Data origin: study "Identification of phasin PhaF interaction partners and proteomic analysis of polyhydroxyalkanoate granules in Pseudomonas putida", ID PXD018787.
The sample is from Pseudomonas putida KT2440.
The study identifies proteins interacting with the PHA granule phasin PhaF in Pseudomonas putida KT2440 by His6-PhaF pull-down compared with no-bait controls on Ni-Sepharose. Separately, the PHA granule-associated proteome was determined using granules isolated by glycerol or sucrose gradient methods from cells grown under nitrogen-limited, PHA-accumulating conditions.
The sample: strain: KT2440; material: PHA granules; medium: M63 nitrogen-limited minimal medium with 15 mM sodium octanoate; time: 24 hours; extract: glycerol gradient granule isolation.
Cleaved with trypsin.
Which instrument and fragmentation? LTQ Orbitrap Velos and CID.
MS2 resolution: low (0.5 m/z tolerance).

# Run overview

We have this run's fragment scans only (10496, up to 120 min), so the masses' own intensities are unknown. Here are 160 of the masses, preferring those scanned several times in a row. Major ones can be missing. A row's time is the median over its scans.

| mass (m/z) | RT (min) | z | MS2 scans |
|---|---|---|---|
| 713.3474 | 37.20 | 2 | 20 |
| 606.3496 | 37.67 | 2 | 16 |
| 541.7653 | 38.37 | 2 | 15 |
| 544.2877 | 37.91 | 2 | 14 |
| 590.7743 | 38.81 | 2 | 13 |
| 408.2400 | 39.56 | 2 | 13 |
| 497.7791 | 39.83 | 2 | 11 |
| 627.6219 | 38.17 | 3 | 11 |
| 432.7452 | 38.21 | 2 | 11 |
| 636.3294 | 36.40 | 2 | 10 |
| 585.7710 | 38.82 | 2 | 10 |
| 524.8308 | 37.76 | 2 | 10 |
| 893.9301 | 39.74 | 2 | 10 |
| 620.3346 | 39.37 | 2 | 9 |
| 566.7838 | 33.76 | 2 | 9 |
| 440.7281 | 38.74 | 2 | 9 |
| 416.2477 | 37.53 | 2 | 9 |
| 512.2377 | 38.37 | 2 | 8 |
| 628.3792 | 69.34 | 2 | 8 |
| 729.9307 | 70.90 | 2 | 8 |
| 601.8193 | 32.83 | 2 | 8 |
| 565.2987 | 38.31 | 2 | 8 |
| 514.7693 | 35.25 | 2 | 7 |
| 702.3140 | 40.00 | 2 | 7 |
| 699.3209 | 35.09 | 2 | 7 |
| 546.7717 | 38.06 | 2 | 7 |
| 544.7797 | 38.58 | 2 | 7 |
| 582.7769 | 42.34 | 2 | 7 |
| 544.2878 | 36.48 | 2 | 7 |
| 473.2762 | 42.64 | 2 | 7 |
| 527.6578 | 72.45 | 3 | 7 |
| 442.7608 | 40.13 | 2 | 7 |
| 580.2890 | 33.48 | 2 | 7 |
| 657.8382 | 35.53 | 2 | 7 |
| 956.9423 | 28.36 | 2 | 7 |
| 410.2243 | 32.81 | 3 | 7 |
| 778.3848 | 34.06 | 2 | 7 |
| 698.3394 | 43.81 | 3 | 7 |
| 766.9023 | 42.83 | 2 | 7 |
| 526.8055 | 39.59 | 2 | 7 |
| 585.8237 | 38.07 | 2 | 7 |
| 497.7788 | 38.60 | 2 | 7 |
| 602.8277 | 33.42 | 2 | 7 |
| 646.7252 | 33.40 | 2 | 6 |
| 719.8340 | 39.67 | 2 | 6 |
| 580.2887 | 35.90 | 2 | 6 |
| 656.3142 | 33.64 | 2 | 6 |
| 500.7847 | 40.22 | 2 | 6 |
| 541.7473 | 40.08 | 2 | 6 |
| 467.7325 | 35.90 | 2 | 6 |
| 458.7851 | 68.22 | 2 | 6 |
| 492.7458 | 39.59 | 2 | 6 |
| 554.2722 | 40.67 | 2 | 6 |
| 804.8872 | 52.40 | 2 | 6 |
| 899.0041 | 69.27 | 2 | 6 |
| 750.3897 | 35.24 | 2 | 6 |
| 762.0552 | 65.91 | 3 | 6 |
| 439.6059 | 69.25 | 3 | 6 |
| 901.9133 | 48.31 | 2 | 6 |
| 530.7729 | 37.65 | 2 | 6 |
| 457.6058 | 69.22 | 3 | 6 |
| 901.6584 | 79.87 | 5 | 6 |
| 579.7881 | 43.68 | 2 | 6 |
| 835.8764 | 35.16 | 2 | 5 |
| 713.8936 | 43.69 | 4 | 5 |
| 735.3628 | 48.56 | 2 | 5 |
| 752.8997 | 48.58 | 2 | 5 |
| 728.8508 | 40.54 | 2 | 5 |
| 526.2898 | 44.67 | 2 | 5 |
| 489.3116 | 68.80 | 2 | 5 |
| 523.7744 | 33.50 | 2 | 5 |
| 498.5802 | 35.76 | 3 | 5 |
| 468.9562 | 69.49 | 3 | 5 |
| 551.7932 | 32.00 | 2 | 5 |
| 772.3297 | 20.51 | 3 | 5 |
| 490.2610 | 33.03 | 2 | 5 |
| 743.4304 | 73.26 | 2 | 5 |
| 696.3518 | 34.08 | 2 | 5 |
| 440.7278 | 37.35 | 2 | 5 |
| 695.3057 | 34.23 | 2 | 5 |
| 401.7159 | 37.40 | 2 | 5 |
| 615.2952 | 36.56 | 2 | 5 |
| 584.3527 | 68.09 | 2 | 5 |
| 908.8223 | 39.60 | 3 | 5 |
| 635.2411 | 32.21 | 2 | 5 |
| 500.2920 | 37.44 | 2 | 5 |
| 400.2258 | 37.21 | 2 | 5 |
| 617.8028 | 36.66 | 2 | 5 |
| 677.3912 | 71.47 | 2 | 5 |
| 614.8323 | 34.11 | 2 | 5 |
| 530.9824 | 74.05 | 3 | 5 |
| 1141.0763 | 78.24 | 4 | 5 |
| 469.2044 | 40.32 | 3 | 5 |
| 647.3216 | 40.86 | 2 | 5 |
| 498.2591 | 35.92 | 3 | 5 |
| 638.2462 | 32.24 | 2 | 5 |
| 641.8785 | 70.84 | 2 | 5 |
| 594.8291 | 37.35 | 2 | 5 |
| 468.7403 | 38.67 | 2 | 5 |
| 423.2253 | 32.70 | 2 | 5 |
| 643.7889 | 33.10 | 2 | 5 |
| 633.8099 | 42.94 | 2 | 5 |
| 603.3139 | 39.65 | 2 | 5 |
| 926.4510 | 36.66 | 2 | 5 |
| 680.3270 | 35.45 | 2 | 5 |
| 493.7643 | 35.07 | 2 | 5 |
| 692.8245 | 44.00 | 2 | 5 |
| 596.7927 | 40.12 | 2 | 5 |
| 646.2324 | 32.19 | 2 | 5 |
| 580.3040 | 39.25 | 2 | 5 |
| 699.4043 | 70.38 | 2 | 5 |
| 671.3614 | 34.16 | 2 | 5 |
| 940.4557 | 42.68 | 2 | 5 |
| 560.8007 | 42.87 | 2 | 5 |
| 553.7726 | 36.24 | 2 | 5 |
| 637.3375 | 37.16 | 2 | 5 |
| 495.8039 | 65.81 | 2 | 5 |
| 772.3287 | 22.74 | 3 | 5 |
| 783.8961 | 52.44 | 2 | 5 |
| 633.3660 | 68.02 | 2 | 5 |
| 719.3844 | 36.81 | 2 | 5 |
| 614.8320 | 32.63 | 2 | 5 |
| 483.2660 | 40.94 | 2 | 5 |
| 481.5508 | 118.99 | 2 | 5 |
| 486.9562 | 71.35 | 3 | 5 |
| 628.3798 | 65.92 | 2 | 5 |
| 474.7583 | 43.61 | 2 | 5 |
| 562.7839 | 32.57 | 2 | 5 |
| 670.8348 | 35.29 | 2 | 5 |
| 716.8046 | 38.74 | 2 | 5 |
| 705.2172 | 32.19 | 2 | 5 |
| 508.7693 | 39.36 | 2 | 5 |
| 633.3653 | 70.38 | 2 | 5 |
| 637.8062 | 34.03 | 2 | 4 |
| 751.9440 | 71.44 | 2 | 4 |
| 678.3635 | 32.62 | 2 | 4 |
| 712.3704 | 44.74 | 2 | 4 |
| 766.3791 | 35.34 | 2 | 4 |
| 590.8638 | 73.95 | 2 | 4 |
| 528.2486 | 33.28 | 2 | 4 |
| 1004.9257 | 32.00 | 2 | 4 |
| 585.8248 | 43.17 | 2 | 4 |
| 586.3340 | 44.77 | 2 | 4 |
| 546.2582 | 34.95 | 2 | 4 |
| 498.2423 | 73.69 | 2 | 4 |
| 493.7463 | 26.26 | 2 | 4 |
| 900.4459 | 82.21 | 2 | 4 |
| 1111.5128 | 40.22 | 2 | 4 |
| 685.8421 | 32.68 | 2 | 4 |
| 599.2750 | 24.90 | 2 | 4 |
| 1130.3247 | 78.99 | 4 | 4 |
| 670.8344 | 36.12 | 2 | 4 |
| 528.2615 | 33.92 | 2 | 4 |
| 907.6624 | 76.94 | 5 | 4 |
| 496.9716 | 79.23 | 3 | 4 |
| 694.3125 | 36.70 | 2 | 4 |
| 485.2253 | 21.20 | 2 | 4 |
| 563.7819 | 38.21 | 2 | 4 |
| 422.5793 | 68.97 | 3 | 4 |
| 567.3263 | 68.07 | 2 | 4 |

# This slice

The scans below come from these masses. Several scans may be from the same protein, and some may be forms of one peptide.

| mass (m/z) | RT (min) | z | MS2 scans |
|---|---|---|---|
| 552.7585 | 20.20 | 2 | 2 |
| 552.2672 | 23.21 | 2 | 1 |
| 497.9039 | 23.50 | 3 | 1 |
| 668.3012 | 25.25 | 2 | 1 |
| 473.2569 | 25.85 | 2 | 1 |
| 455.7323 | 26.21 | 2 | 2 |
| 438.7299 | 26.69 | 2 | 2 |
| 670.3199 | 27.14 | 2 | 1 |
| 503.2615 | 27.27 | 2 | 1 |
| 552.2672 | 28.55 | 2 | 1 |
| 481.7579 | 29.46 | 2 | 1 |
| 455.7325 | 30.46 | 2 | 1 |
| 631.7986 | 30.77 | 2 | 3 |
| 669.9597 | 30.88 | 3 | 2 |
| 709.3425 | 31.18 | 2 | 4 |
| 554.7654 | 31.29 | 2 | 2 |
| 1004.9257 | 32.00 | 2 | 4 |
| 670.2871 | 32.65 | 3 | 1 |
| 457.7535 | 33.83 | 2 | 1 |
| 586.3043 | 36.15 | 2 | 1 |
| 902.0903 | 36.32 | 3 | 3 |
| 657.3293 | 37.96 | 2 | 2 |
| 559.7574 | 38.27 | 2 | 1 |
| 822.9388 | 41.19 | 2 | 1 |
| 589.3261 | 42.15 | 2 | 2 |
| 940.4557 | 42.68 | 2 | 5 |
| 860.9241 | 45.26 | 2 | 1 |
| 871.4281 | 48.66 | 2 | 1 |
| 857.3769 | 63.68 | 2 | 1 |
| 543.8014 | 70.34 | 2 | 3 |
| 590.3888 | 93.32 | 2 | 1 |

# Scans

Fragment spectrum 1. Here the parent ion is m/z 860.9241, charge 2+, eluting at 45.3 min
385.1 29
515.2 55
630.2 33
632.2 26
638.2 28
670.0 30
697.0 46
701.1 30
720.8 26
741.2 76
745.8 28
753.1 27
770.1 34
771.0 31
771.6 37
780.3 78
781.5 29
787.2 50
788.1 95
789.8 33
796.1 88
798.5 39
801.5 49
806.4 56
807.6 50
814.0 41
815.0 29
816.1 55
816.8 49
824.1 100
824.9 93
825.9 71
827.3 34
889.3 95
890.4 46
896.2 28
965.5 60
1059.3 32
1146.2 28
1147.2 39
Interpreted peaks: 515.2 y5+, 630.2 y6+ +D, 788.1 y8+ +GT, 889.3 y9+ +T, 1059.3 y11+ +GL, 1146.2 y12+ +S, 638.2 y13++ +Q, 720.8 y15-H2O++, 701.1 b7-H2O+, 890.4 y9+ M+1
Putative peptide: VYLAQSGLTGTDGPDAR (prob. 90%)

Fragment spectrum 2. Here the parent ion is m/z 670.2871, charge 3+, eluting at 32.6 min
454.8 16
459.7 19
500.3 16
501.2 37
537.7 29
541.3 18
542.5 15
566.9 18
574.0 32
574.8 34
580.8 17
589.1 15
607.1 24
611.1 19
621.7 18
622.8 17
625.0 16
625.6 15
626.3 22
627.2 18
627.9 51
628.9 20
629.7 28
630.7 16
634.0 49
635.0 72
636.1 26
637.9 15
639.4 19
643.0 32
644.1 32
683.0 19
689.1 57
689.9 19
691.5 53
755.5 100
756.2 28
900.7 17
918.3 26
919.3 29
Interpreted peaks: 574.0 y5+, 689.1 y6+ +D, 918.3 y8+ +ND, 459.7 y8++, 541.3 y9++ +Y, 691.5 y12++ +QN[Deamidated]G, 755.5 y13++ +Q, 611.1 b6-NH3+, 689.9 y6+ M+1
Putative peptide: TNNAVQQN[Deamidated]GYNDDGNEVR (prob. 70%)

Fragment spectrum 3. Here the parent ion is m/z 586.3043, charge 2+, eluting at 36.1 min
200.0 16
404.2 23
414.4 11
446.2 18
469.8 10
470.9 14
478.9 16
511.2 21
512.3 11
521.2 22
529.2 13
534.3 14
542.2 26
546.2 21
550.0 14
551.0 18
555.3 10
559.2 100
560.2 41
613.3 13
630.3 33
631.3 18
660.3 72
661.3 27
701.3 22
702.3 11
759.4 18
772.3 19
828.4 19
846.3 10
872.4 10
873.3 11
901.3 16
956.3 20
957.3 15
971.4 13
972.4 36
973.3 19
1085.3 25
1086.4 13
Interpreted peaks: 446.2 y4+, 559.2 y5+ +L, 630.3 y6+ +A, 701.3 y7+ +A, 772.3 y8+ +A, 901.3 y9+ +E, 972.4 y10+ +A, 551.0 y11++ +Q, 200.0 b2+ +AQ, 542.2 b6+, 613.3 b7+ +A, 560.2 y5+ M+1, 631.3 y6+ M+1, 702.3 y7+ M+1, 973.3 y10+ M+1
Putative peptide: AQAEAAALEAAR (prob. 99%)

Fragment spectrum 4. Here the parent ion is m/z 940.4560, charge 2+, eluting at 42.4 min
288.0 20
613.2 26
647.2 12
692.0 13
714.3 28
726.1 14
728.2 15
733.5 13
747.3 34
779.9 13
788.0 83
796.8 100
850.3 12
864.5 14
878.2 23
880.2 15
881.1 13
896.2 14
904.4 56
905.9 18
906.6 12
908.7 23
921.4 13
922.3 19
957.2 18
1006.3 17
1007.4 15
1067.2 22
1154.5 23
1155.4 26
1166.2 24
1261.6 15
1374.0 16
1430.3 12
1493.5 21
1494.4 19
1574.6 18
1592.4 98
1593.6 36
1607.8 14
Interpreted peaks: 288.0 y3+ +PGN[Deamidated], 726.1 y7+, 1166.2 y11+, 613.2 b5+, 714.3 b6+ +T, 1067.2 b9+ +PQQ, 1154.5 b10+ +S, 1493.5 b13+ +PLE, 747.3 b13++, 1592.4 b14+ +V, 796.8 b14++, 921.4 b8-H2O+, 922.3 b8-NH3+, 1574.6 b14-H2O+, 788.0 b14-H2O++, 1494.4 b13+ M+1, 1593.6 b14+ M+1
Putative peptide: RQQAETPQQSPLEVPGN[Deamidated] (prob. 75%)

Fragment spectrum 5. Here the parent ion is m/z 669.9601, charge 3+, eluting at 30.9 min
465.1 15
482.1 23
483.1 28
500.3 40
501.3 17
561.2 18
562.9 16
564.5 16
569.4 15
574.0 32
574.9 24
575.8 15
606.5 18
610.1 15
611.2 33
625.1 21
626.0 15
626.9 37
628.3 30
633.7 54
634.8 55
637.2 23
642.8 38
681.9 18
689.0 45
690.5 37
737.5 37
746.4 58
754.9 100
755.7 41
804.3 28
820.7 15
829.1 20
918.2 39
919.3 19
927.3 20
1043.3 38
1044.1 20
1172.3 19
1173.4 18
Interpreted peaks: 574.0 y5+, 689.0 y6+ +D, 918.2 y8+ +ND, 626.9 y11++ +NGY, 690.5 y12++ +Q, 754.9 y13++ +Q, 500.3 b5+, 628.3 b6+ +Q, 927.3 b9+ +QNG, 746.4 b14++, 482.1 b5-H2O+, 483.1 b5-NH3+, 610.1 b6-H2O+, 804.3 y7+ or y14++, 501.3 b5+ M+1, 919.3 y8+ M+1
Putative peptide: TNNAVQQNGYNDDGNEVR (prob. 99%)

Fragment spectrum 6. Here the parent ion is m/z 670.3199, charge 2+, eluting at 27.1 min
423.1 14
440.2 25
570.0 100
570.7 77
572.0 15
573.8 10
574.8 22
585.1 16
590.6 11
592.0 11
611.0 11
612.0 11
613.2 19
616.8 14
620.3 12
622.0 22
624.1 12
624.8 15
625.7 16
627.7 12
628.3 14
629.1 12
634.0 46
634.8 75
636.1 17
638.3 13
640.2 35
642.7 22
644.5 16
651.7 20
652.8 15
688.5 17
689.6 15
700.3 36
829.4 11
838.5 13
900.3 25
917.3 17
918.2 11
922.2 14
Interpreted peaks: 700.3 y6+, 829.4 y7+ +E, 900.3 y8+ +A, 570.0 y11++ +PAA, 634.8 y12++ +E, 440.2 b5+, 640.2 b7+ +AE, 838.5 b9+ +PT
Putative peptide: AEPAAAEPTPEEK (prob. 99%)

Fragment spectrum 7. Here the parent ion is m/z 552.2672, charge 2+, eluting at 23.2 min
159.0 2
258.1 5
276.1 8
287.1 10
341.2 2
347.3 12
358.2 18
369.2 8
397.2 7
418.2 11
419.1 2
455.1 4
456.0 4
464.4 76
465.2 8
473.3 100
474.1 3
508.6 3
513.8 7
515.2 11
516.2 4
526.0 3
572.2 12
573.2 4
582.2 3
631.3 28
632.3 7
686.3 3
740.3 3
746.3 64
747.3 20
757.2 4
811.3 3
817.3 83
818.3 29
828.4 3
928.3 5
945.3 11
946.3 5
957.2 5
Interpreted peaks: 276.1 y2+ +EK, 347.3 y3+ +A, 418.2 y4+ +A, 631.3 y6+ +VN, 746.3 y7+ +D, 817.3 y8+ +A, 945.3 y9+ +Q, 508.6 y10++ +A, 159.0 b2+ +SA, 287.1 b3+ +Q, 358.2 b4+ +A, 572.2 b6+ +DV, 686.3 b7+ +N, 757.2 b8+ +A, 828.4 b9+ +A, 957.2 b10+ +E, 258.1 y2-H2O+, 515.2 y5-NH3+, 928.3 y9-NH3+, 464.4 y9-H2O++, 341.2 b4-NH3+, 455.1 b5-H2O+, 740.3 b8-NH3+, 811.3 b9-NH3+, 473.3 b5+ or y9++, 419.1 y4+ M+1, 516.2 y5-NH3+ M+1, 573.2 b6+ M+1, 632.3 y6+ M+1, 747.3 y7+ M+1, 818.3 y8+ M+1, 946.3 y9+ M+1
Putative peptide: SAQADVNAAEK (prob. 99%)

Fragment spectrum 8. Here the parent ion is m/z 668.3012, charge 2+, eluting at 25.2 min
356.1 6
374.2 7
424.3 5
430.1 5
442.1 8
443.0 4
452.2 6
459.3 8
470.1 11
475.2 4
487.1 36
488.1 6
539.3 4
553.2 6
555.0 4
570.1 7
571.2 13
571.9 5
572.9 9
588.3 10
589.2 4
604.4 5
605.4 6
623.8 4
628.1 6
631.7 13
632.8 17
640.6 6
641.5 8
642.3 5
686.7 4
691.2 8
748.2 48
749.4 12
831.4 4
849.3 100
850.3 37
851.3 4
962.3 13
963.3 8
Interpreted peaks: 475.2 y4+, 691.2 y6+ +SE, 748.2 y7+ +G, 849.3 y8+ +T, 962.3 y9+ +I, 374.2 b4+, 487.1 b5+ +I, 588.3 b6+ +T, 831.4 y8-H2O+, 356.1 b4-H2O+, 470.1 b5-NH3+, 570.1 b6-H2O+, 571.2 b6-NH3+, 628.1 b7-NH3+, 488.1 b5+ M+1, 589.2 b6+ M+1, 749.4 y7+ M+1, 850.3 y8+ M+1, 963.3 y9+ M+1
Putative peptide: DGSNITGSEQEAK (prob. 99%)

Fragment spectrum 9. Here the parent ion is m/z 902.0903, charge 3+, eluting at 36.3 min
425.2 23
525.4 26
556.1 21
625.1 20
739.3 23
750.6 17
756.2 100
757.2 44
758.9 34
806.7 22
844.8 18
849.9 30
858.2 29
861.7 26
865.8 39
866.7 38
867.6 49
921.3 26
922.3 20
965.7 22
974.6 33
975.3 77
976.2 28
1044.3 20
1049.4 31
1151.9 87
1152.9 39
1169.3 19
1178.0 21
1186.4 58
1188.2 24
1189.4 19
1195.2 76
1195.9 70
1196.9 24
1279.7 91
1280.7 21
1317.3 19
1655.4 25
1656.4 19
Interpreted peaks: 756.2 y7+, 1317.3 y24++, 921.3 b9+, 1049.4 b10+ +Q, 525.4 b10++, 758.9 b14++, 975.3 b18++, 1151.9 b21++ +PEQ, 1195.2 b22++ +S, 1279.7 b24++ +PA, 739.3 y7-NH3+, 1186.4 b22-H2O++, 858.2 b16-H2O++ or b16-NH3++, 757.2 y7+ M+1
Putative peptide: AKPAPAQEQQPELQSESEPEQSPAQ (prob. 90%)

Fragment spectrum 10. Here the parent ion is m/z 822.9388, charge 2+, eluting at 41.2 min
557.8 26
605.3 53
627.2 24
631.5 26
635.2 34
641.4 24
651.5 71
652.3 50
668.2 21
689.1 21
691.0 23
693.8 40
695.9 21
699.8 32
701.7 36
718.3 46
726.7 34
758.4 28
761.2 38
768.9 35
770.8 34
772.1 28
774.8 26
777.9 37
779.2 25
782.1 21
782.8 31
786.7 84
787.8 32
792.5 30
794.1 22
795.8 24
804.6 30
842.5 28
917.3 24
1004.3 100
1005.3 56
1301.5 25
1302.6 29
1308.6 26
Interpreted peaks: 631.5 y6+, 718.3 y7+ +S, 917.3 y9+ +AQ, 1004.3 y10+ +S, 1301.5 y13+ +PTV, 651.5 y13++, 758.4 y15++ +IT, 641.4 b6+, 1005.3 y10+ M+1
Putative peptide: EITPTVSAQSGTVQVK (prob. 90%)

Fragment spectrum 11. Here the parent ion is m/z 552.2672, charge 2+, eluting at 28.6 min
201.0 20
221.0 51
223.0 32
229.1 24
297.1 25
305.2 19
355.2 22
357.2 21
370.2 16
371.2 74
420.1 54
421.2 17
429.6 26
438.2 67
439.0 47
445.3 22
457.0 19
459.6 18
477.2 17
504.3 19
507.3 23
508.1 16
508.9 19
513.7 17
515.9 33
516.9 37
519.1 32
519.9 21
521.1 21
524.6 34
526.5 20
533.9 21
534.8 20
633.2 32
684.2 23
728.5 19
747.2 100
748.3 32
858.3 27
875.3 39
Interpreted peaks: 305.2 y3+ +SAK, 420.1 y4+ +D, 519.1 y5+ +V, 633.2 y6+ +N, 747.2 y7+ +N, 875.3 y8+ +Q, 438.2 y8++, 229.1 b2+ +DL, 357.2 b3+ +Q, 684.2 b6+ +NNV, 201.0 a2+ or y2-NH3+, 858.3 y8-NH3+ or a8+, 421.2 y4+ M+1, 748.3 y7+ M+1
Putative peptide: DLQNNVDSAK (prob. 99%)

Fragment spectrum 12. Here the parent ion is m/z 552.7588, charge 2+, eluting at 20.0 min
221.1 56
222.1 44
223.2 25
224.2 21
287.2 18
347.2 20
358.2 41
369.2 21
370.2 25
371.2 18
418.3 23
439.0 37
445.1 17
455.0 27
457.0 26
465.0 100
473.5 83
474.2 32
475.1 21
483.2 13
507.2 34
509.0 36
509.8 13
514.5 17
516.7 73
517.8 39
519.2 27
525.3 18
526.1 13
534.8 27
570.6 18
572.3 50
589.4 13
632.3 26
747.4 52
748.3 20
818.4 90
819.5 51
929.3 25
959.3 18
Relative to scan 7, this peptide measures about 0.98 Da heavier. Shared peaks include scan 7's b3+, b4+, b6+, y3+ and y4+.
Interpreted peaks: 347.2 y3+ +AEK, 418.3 y4+ +A, 632.3 y6+ +VN[Deamidated], 747.4 y7+ +D, 818.4 y8+ +A, 287.2 b3+ +SAQ, 358.2 b4+ +A, 572.3 b6+ +DV, 748.3 y7+ M+1, 819.5 y8+ M+1
Putative peptide: SAQADVN[Deamidated]AAEK (prob. 98%)

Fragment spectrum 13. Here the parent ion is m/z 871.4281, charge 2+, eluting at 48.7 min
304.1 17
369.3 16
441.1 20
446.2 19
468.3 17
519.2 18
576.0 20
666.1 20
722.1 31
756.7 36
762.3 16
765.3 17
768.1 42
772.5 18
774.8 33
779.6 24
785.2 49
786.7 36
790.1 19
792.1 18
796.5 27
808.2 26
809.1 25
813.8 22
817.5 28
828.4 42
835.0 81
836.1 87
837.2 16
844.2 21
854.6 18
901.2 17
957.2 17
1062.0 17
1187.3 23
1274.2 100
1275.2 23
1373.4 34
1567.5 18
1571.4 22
Interpreted peaks: 304.1 y2+ +ER, 446.2 y4+ +AA, 957.2 y9+, 1187.3 y11+ +DD, 1274.2 y12+ +S, 1373.4 y13+ +V, 779.6 y15++ +AI, 468.3 b5+, 785.2 b8+ +SDD, 1567.5 b16+, 1275.2 y12+ M+1
Putative peptide: SPAIVSDDVPLDSAAER (prob. 99%)

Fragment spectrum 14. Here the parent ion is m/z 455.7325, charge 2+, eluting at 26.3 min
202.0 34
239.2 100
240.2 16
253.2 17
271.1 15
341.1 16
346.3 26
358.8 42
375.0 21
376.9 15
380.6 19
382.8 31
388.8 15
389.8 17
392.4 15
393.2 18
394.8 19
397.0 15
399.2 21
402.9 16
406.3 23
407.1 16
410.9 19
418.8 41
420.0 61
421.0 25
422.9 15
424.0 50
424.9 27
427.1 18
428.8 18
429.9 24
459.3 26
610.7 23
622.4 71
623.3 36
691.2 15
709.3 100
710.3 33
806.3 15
Interpreted peaks: 346.3 y3+ +QAK, 459.3 y4+ +L, 622.4 y5+ +Y, 709.3 y6+ +S, 202.0 b2+ +NS, 271.1 b3-H2O+, 623.3 y5+ M+1, 710.3 y6+ M+1
Putative peptide: NSSYLQAK (prob. 98%)

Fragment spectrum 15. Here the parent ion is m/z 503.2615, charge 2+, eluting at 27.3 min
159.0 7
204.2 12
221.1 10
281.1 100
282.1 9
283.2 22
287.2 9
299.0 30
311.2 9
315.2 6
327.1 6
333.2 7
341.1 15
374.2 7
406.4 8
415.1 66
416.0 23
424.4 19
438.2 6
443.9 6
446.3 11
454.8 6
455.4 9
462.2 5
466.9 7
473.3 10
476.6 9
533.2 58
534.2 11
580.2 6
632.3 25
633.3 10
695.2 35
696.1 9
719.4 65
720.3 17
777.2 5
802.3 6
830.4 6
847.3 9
Interpreted peaks: 204.2 y2+ +GK, 333.2 y3+ +E, 446.3 y4+ +L, 533.2 y5+ +S, 632.3 y6+ +V, 719.4 y7+ +S, 847.3 y8+ +Q, 424.4 y8++, 159.0 b2+ +TG, 287.2 b3+ +Q, 374.2 b4+ +S, 473.3 b5+ +V, 802.3 b8+ +SLE, 315.2 y3-H2O+, 830.4 y8-NH3+, 534.2 y5+ M+1, 633.3 y6+ M+1, 720.3 y7+ M+1
Putative peptide: TGQSVSLEGK (prob. 99%)

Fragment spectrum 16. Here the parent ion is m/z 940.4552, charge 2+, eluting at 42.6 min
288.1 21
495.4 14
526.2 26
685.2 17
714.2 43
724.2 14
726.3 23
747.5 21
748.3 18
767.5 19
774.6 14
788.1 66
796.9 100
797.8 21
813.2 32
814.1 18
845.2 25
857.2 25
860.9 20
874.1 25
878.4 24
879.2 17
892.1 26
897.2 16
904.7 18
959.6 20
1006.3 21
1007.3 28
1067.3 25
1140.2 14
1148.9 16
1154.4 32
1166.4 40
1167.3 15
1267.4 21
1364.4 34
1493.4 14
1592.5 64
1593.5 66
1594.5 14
Interpreted peaks: 288.1 y3+ +PGN[Deamidated], 726.3 y7+, 813.2 y8+ +S, 1166.4 y11+ +PQQ, 1267.4 y12+ +T, 714.2 b6+, 1067.3 b9+ +PQQ, 1154.4 b10+ +S, 1364.4 b12+ +PL, 1493.4 b13+ +E, 747.5 b13++, 1592.5 b14+ +V, 796.9 b14++, 845.2 b15++ +P, 874.1 b16++ +G, 814.1 y8+ M+1, 1167.3 y11+ M+1, 1593.5 b14+ M+1
Putative peptide: RQQAETPQQSPLEVPGN[Deamidated] (prob. 98%)

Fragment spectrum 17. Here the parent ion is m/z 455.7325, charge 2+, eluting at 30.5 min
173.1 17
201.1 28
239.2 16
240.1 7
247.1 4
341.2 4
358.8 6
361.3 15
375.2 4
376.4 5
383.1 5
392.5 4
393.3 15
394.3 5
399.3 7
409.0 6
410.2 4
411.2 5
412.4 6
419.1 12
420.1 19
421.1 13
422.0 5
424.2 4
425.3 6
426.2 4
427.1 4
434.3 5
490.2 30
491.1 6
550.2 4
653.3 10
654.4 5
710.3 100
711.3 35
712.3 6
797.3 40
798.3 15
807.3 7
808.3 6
Interpreted peaks: 361.3 y3+ +SVR, 490.2 y4+ +E, 653.3 y5+ +Y, 710.3 y6+ +G, 797.3 y7+ +S, 399.3 y7++, 201.1 b2+ +IS, 550.2 b5+ +GYE, 173.1 a2+, 491.1 y4+ M+1, 654.4 y5+ M+1, 711.3 y6+ M+1, 798.3 y7+ M+1
Putative peptide: ISGYESVR (prob. 99%)

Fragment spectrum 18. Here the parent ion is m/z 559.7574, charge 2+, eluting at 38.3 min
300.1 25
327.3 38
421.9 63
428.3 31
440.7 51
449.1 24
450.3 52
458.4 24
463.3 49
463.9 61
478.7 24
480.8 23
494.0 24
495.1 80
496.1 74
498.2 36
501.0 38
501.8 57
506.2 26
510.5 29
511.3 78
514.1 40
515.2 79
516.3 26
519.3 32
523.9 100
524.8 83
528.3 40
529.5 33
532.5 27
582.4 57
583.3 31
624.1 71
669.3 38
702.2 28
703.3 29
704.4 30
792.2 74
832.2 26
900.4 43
Interpreted peaks: 450.3 y4+, 624.1 y6+ +SS, 792.2 y8+ +PA, 327.3 b3+ +LVN, 495.1 b5+ +PA, 582.4 b6+ +S, 669.3 b7+ +S, 900.4 b9+ +AC[Carbamidomethyl]
Putative peptide: LVNPASSAC[Carbamidomethyl]EA (prob. 98%)

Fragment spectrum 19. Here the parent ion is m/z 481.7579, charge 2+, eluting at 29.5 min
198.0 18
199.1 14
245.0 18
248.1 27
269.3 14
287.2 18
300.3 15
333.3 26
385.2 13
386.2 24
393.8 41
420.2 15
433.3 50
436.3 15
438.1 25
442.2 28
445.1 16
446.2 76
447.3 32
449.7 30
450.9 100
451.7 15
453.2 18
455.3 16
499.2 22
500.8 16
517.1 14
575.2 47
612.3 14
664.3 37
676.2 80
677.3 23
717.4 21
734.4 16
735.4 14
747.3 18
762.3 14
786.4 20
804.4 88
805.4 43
Interpreted peaks: 333.3 y3+ +SVK, 446.2 y4+ +L, 575.2 y5+ +E, 676.2 y6+ +T, 747.3 y7+ +A, 804.4 y8+ +G, 453.2 y9++ +T, 287.2 b4+, 517.1 b6+ +TE, 717.4 b8+ +LS, 786.4 y8-H2O+, 198.0 b3-H2O+, 499.2 b6-H2O+, 612.3 b7-H2O+, 677.3 y6+ M+1, 805.4 y8+ M+1
Putative peptide: GTGATELSVK (prob. 99%)

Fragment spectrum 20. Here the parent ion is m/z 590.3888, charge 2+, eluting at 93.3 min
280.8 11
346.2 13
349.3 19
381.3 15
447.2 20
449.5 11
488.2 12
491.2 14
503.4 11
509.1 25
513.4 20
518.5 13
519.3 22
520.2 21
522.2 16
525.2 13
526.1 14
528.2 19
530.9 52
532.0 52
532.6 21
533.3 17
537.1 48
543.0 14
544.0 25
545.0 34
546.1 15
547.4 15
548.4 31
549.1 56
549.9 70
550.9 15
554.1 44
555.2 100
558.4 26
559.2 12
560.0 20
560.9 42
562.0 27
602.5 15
Interpreted peaks: none made
Putative peptide: not identified

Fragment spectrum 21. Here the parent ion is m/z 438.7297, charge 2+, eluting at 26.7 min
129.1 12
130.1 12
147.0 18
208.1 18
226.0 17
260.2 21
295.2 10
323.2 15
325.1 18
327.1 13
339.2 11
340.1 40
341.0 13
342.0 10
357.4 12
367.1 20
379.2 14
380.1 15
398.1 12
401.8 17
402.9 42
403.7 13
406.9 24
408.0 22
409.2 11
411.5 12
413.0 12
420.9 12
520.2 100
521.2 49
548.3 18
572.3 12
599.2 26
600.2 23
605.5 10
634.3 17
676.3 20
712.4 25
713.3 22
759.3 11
Interpreted peaks: 147.0 y1+ +K, 260.2 y2+ +I, 520.2 y4+ +PY, 634.3 y5+ +N, 130.1 y1-NH3+, 226.0 b2-NH3+, 339.2 b3-H2O+, 340.1 b3-NH3+, 599.2 b5-H2O+
Putative peptide: QNNPYIK (prob. 75%)

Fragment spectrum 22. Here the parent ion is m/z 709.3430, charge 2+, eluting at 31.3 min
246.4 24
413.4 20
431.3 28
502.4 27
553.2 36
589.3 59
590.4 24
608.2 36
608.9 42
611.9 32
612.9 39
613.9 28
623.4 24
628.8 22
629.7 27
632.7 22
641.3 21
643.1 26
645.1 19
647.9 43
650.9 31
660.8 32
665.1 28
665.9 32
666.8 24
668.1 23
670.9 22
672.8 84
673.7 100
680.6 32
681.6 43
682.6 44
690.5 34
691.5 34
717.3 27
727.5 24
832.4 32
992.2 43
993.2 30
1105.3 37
Interpreted peaks: 246.4 y2+ +AR, 431.3 y4+ +GQ, 502.4 y5+ +A, 589.3 y6+ +S, 717.3 y7+ +Q, 832.4 y8+ +D, 992.2 y9+ +C[Carbamidomethyl], 1105.3 y10+ +L, 553.2 y10++, 590.4 y6+ M+1, 993.2 y9+ M+1
Putative peptide: IAQLC[Carbamidomethyl]DQSAGQAR (prob. 99%)

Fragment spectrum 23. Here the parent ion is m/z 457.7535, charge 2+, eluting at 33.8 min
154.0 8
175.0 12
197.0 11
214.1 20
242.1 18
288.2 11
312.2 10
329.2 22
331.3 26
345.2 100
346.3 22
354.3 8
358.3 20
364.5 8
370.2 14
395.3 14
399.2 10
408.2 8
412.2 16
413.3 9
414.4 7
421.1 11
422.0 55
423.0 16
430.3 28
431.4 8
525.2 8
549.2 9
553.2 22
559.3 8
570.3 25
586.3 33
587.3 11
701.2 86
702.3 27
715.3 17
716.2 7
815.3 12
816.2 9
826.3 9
Interpreted peaks: 175.0 y1+ +R, 288.2 y2+ +L, 345.2 y3+ +G, 586.3 y5+ +QI, 701.2 y6+ +D, 815.3 y7+ +N, 408.2 y7++, 214.1 b2+ +VN, 329.2 b3+ +D, 570.3 b5+ +QI, 197.0 b2-NH3+, 312.2 b3-NH3+, 553.2 b5-NH3+, 587.3 y5+ M+1, 702.3 y6+ M+1
Putative peptide: VNDQIGLR (prob. 99%)

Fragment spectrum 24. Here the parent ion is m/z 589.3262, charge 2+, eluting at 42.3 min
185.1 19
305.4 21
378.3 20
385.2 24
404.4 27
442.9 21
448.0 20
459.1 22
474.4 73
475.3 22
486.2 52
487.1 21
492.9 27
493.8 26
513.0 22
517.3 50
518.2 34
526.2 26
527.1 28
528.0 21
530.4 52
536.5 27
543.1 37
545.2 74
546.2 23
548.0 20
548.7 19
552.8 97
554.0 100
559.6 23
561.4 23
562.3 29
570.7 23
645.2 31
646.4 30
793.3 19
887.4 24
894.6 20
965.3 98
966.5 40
Interpreted peaks: 793.3 y7+, 894.6 y8+ +T, 448.0 y8++, 965.3 y9+ +A, 385.2 b4+, 185.1 a2+, 966.5 y9+ M+1
Putative peptide: VLATM[Oxidation]GELLSK (prob. 90%)

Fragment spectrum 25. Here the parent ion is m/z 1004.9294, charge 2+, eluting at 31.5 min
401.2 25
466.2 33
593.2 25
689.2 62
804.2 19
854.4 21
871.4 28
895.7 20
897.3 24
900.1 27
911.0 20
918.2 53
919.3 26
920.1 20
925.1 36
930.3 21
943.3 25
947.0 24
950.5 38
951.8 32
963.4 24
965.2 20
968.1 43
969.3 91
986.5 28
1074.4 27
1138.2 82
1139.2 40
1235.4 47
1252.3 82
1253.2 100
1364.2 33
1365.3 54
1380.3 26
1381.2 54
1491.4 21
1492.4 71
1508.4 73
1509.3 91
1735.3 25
Interpreted peaks: 689.2 y6+, 804.2 y7+ +D, 918.2 y8+ +N, 1138.2 y10+ +GY, 1253.2 y11+ +N[Deamidated], 1381.2 y12+ +Q, 1509.3 y13+ +Q, 897.3 y16++ +NAV, 401.2 b4+, 871.4 b8+, 1492.4 b14+, 1735.3 b16+ +NE, 1491.4 y13-H2O+, 854.4 b8-NH3+, 911.0 b9-NH3+, 1074.4 b10-NH3+, 900.1 y8-H2O+ or a9+, 919.3 y8+ M+1, 1139.2 y10+ M+1
Putative peptide: TNNAVQQN[Deamidated]GYNDDGNEVR (prob. 80%); or TNN[Deamidated]AVQQNGYNDDGNEVR (prob. 5%)

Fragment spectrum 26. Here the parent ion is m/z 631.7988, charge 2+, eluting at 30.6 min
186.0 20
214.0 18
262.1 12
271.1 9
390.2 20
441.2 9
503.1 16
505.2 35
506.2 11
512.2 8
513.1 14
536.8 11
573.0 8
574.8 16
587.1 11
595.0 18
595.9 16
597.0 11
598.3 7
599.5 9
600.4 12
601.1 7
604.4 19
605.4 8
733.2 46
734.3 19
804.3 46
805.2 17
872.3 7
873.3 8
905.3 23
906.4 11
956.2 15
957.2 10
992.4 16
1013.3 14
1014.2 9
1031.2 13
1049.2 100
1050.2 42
Interpreted peaks: 262.1 y2+ +SR, 390.2 y3+ +Q, 505.2 y4+ +D, 733.2 y6+ +DL, 804.3 y7+ +A, 905.3 y8+ +T, 992.4 y9+ +S, 1049.2 y10+ +G, 574.8 y11++ +V, 214.0 b2+ +[Carbamidomethyl]-GV, 271.1 b3+ +G, 873.3 b9+, 601.1 y5-NH3+, 441.2 b5-H2O+, 512.2 b6-H2O+, 186.0 a2+, 506.2 y4+ M+1, 734.3 y6+ M+1, 805.2 y7+ M+1, 906.4 y8+ M+1, 1050.2 y10+ M+1
Putative peptide: [Carbamidomethyl]-GVGSTADLDQSR (prob. 80%)

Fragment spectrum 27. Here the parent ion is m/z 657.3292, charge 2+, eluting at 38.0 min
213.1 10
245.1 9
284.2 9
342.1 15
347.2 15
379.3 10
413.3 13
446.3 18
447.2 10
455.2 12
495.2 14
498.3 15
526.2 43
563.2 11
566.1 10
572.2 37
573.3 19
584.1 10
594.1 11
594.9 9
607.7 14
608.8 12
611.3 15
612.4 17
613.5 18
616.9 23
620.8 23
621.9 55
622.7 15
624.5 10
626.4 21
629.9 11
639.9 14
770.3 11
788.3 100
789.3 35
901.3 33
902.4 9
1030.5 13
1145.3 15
Interpreted peaks: 347.2 y3+ +SIK, 572.2 y5+ +PQ, 788.3 y7+ +ES, 901.3 y8+ +L, 1030.5 y9+ +E, 1145.3 y10+ +D, 621.9 y11++ +P, 284.2 b3+ +APD, 413.3 b4+ +E, 526.2 b5+ +L, 770.3 y7-H2O+, 498.3 a5+, 789.3 y7+ M+1, 902.4 y8+ M+1
Putative peptide: APDELESPQSIK (prob. 99%)

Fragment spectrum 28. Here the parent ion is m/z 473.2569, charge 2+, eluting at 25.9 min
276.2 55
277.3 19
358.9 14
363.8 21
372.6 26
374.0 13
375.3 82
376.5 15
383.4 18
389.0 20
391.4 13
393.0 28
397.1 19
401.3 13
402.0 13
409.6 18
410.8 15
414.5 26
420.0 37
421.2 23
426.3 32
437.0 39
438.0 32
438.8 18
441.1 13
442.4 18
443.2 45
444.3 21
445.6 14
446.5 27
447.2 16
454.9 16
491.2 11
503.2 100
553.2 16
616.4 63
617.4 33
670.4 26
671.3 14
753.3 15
Interpreted peaks: 276.2 y2+ +TR, 375.3 y3+ +V, 503.2 y4+ +Q, 616.4 y5+ +L, 401.3 y7++ +GQ, 443.2 b5+, 670.4 b7+ +QV, 553.2 b6-H2O+, 376.5 y3+ M+1, 617.4 y5+ M+1, 671.3 b7+ M+1
Putative peptide: SGGQLQVTR (prob. 99%)

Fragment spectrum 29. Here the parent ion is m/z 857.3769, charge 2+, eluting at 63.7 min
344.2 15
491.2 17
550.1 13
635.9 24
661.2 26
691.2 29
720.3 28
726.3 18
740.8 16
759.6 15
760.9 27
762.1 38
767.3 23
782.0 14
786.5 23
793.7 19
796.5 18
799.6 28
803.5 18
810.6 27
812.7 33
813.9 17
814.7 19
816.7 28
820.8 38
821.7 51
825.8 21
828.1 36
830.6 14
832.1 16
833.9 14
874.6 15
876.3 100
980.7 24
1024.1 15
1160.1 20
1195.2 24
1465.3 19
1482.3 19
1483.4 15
Interpreted peaks: 661.2 y6+, 762.1 y7+ +T, 876.3 y8+ +N, 1195.2 y11+ +DGF, 691.2 b6+, 1482.3 b13+, 1465.3 b13-NH3+, 491.2 a4+, 1483.4 b13+ M+1
Putative peptide: [Gln->pyro-Glu]-QM[Oxidation]IFDGFNTSNEVGR (prob. 90%)

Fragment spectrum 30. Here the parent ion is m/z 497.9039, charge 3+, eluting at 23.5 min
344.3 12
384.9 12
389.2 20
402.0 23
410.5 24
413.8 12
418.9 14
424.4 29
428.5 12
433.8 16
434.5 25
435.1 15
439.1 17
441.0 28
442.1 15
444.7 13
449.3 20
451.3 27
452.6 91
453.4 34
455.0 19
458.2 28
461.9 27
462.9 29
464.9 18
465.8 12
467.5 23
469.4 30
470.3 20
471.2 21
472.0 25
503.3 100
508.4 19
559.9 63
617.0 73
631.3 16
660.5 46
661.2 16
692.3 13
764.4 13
Interpreted peaks: 503.3 y4+, 631.3 y5+ +Q, 424.4 y7++ +SE, 452.6 y8++ +G, 617.0 y11++ +NIT, 660.5 y12++ +S, 559.9 y10++ or b11++
Putative peptide: DGSNITGSEQEAKR (prob. 99%)

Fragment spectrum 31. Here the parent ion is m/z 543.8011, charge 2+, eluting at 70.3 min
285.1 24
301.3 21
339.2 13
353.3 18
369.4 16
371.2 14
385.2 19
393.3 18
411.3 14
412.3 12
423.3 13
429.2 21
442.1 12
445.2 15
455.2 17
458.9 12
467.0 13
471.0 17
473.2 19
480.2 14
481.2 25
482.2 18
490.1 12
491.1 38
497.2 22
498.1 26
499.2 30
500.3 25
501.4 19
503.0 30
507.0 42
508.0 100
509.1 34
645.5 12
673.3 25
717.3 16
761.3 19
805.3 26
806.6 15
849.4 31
Interpreted peaks: none made
Putative peptide: none found

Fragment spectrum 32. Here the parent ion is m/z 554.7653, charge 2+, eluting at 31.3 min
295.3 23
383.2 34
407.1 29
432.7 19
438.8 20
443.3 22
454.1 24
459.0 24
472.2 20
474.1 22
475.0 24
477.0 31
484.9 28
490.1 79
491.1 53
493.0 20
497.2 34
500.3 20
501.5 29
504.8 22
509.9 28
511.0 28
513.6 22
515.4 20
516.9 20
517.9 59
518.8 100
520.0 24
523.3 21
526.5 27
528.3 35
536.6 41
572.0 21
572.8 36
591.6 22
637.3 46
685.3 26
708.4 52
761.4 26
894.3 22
Interpreted peaks: 490.1 y6+, 637.3 y7+ +F, 708.4 y8+ +A, 894.3 y10+ +GE, 472.2 b5+, 383.2 b4-H2O+, 454.1 b5-H2O+
Putative peptide: VDGEAFAGGSAK (prob. 75%)

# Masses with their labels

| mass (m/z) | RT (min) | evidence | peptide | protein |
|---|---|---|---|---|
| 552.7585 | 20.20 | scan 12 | SAQADVN[Deamidated]AAEK | tolC |
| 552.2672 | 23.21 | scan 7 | SAQADVNAAEK | tolC |
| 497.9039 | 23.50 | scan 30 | DGSNITGSEQEAKR | lptE |
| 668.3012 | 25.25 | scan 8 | DGSNITGSEQEAK | lptE |
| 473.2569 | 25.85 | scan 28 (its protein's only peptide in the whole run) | SGGQLQVTR | sohB (rests on one peptide) |
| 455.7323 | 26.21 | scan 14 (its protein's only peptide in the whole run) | NSSYLQAK | Lipoprotein (Q88DA7) (rests on one peptide) |
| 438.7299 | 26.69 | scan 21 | QNNPYIK (uncertain) | tolC, if the peptide is right |
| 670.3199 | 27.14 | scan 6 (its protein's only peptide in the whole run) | AEPAAAEPTPEEK | DUF748 domain-containing protein (Q88DW4) (rests on one peptide) |
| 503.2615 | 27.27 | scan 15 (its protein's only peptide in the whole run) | TGQSVSLEGK | ihfB (rests on one peptide) |
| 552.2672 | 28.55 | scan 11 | DLQNNVDSAK | HlyD family secretion protein (Q88CK5) |
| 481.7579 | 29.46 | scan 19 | GTGATELSVK | lptE |
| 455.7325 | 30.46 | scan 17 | ISGYESVR | Aerotaxis receptor (Q88EE4) |
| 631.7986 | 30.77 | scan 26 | [Carbamidomethyl]-GVGSTADLDQSR (uncertain) | tolC, if the peptide is right |
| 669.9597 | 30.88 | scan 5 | TNNAVQQNGYNDDGNEVR | oprQ |
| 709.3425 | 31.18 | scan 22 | IAQLC[Carbamidomethyl]DQSAGQAR | Aerotaxis receptor (Q88EE4) |
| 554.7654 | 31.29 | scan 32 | VDGEAFAGGSAK (uncertain) | tig, if the peptide is right |
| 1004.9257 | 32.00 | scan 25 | TNNAVQQN[Deamidated]GYNDDGNEVR (site uncertain) | oprQ |
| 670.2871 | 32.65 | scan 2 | TNNAVQQN[Deamidated]GYNDDGNEVR (uncertain) | oprQ, if the peptide is right |
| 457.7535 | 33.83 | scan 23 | VNDQIGLR | tolC |
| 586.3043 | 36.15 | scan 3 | AQAEAAALEAAR | lptE |
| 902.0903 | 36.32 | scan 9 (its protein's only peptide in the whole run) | AKPAPAQEQQPELQSESEPEQSPAQ | Lipoprotein, Lppl family (Q88CF5) (rests on one peptide) |
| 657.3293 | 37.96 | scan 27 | APDELESPQSIK | tolC |
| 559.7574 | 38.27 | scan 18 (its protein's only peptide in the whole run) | LVNPASSAC[Carbamidomethyl]EA | yajR (rests on one peptide) |
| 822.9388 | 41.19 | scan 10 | EITPTVSAQSGTVQVK | HlyD family secretion protein (Q88CK5) |
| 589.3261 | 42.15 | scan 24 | VLATM[Oxidation]GELLSK | tolC |
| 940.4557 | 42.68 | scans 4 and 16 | RQQAETPQQSPLEVPGN[Deamidated] | lptE |
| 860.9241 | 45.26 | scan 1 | VYLAQSGLTGTDGPDAR | yidC |
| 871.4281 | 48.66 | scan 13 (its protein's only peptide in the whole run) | SPAIVSDDVPLDSAAER | calB (rests on one peptide) |
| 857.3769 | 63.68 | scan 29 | [Gln->pyro-Glu]-QM[Oxidation]IFDGFNTSNEVGR | tolC |
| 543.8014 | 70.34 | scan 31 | unknown | - |
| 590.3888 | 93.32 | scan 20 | unknown | - |

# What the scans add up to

- Scans 3, 8, 16, 19 and 30: 5 peptides of LPS-assembly lipoprotein LptE (lptE, Q88DN0). These scans cover residues 24-33, 124-137 and 173-201 of its 201 residues. Scan 4 may belong here too.
- Scans 7, 12, 23, 24, 27 and 29: 5 peptides of Agglutination protein (tolC, Q88EE6). These scans cover residues 102-116, 166-173, 219-230, 253-263 and 417-427 of its 452 residues. Scans 21 and 26 may belong here too.
- Scans 10 and 11: 2 peptides of HlyD family secretion protein (PP_5175, Q88CK5). These scans cover residues 93-102 and 241-256 of its 362 residues.
- Scans 17 and 22: 2 peptides of Aerotaxis receptor (PP_4521, Q88EE4). These scans cover residues 108-115 and 484-496 of its 521 residues.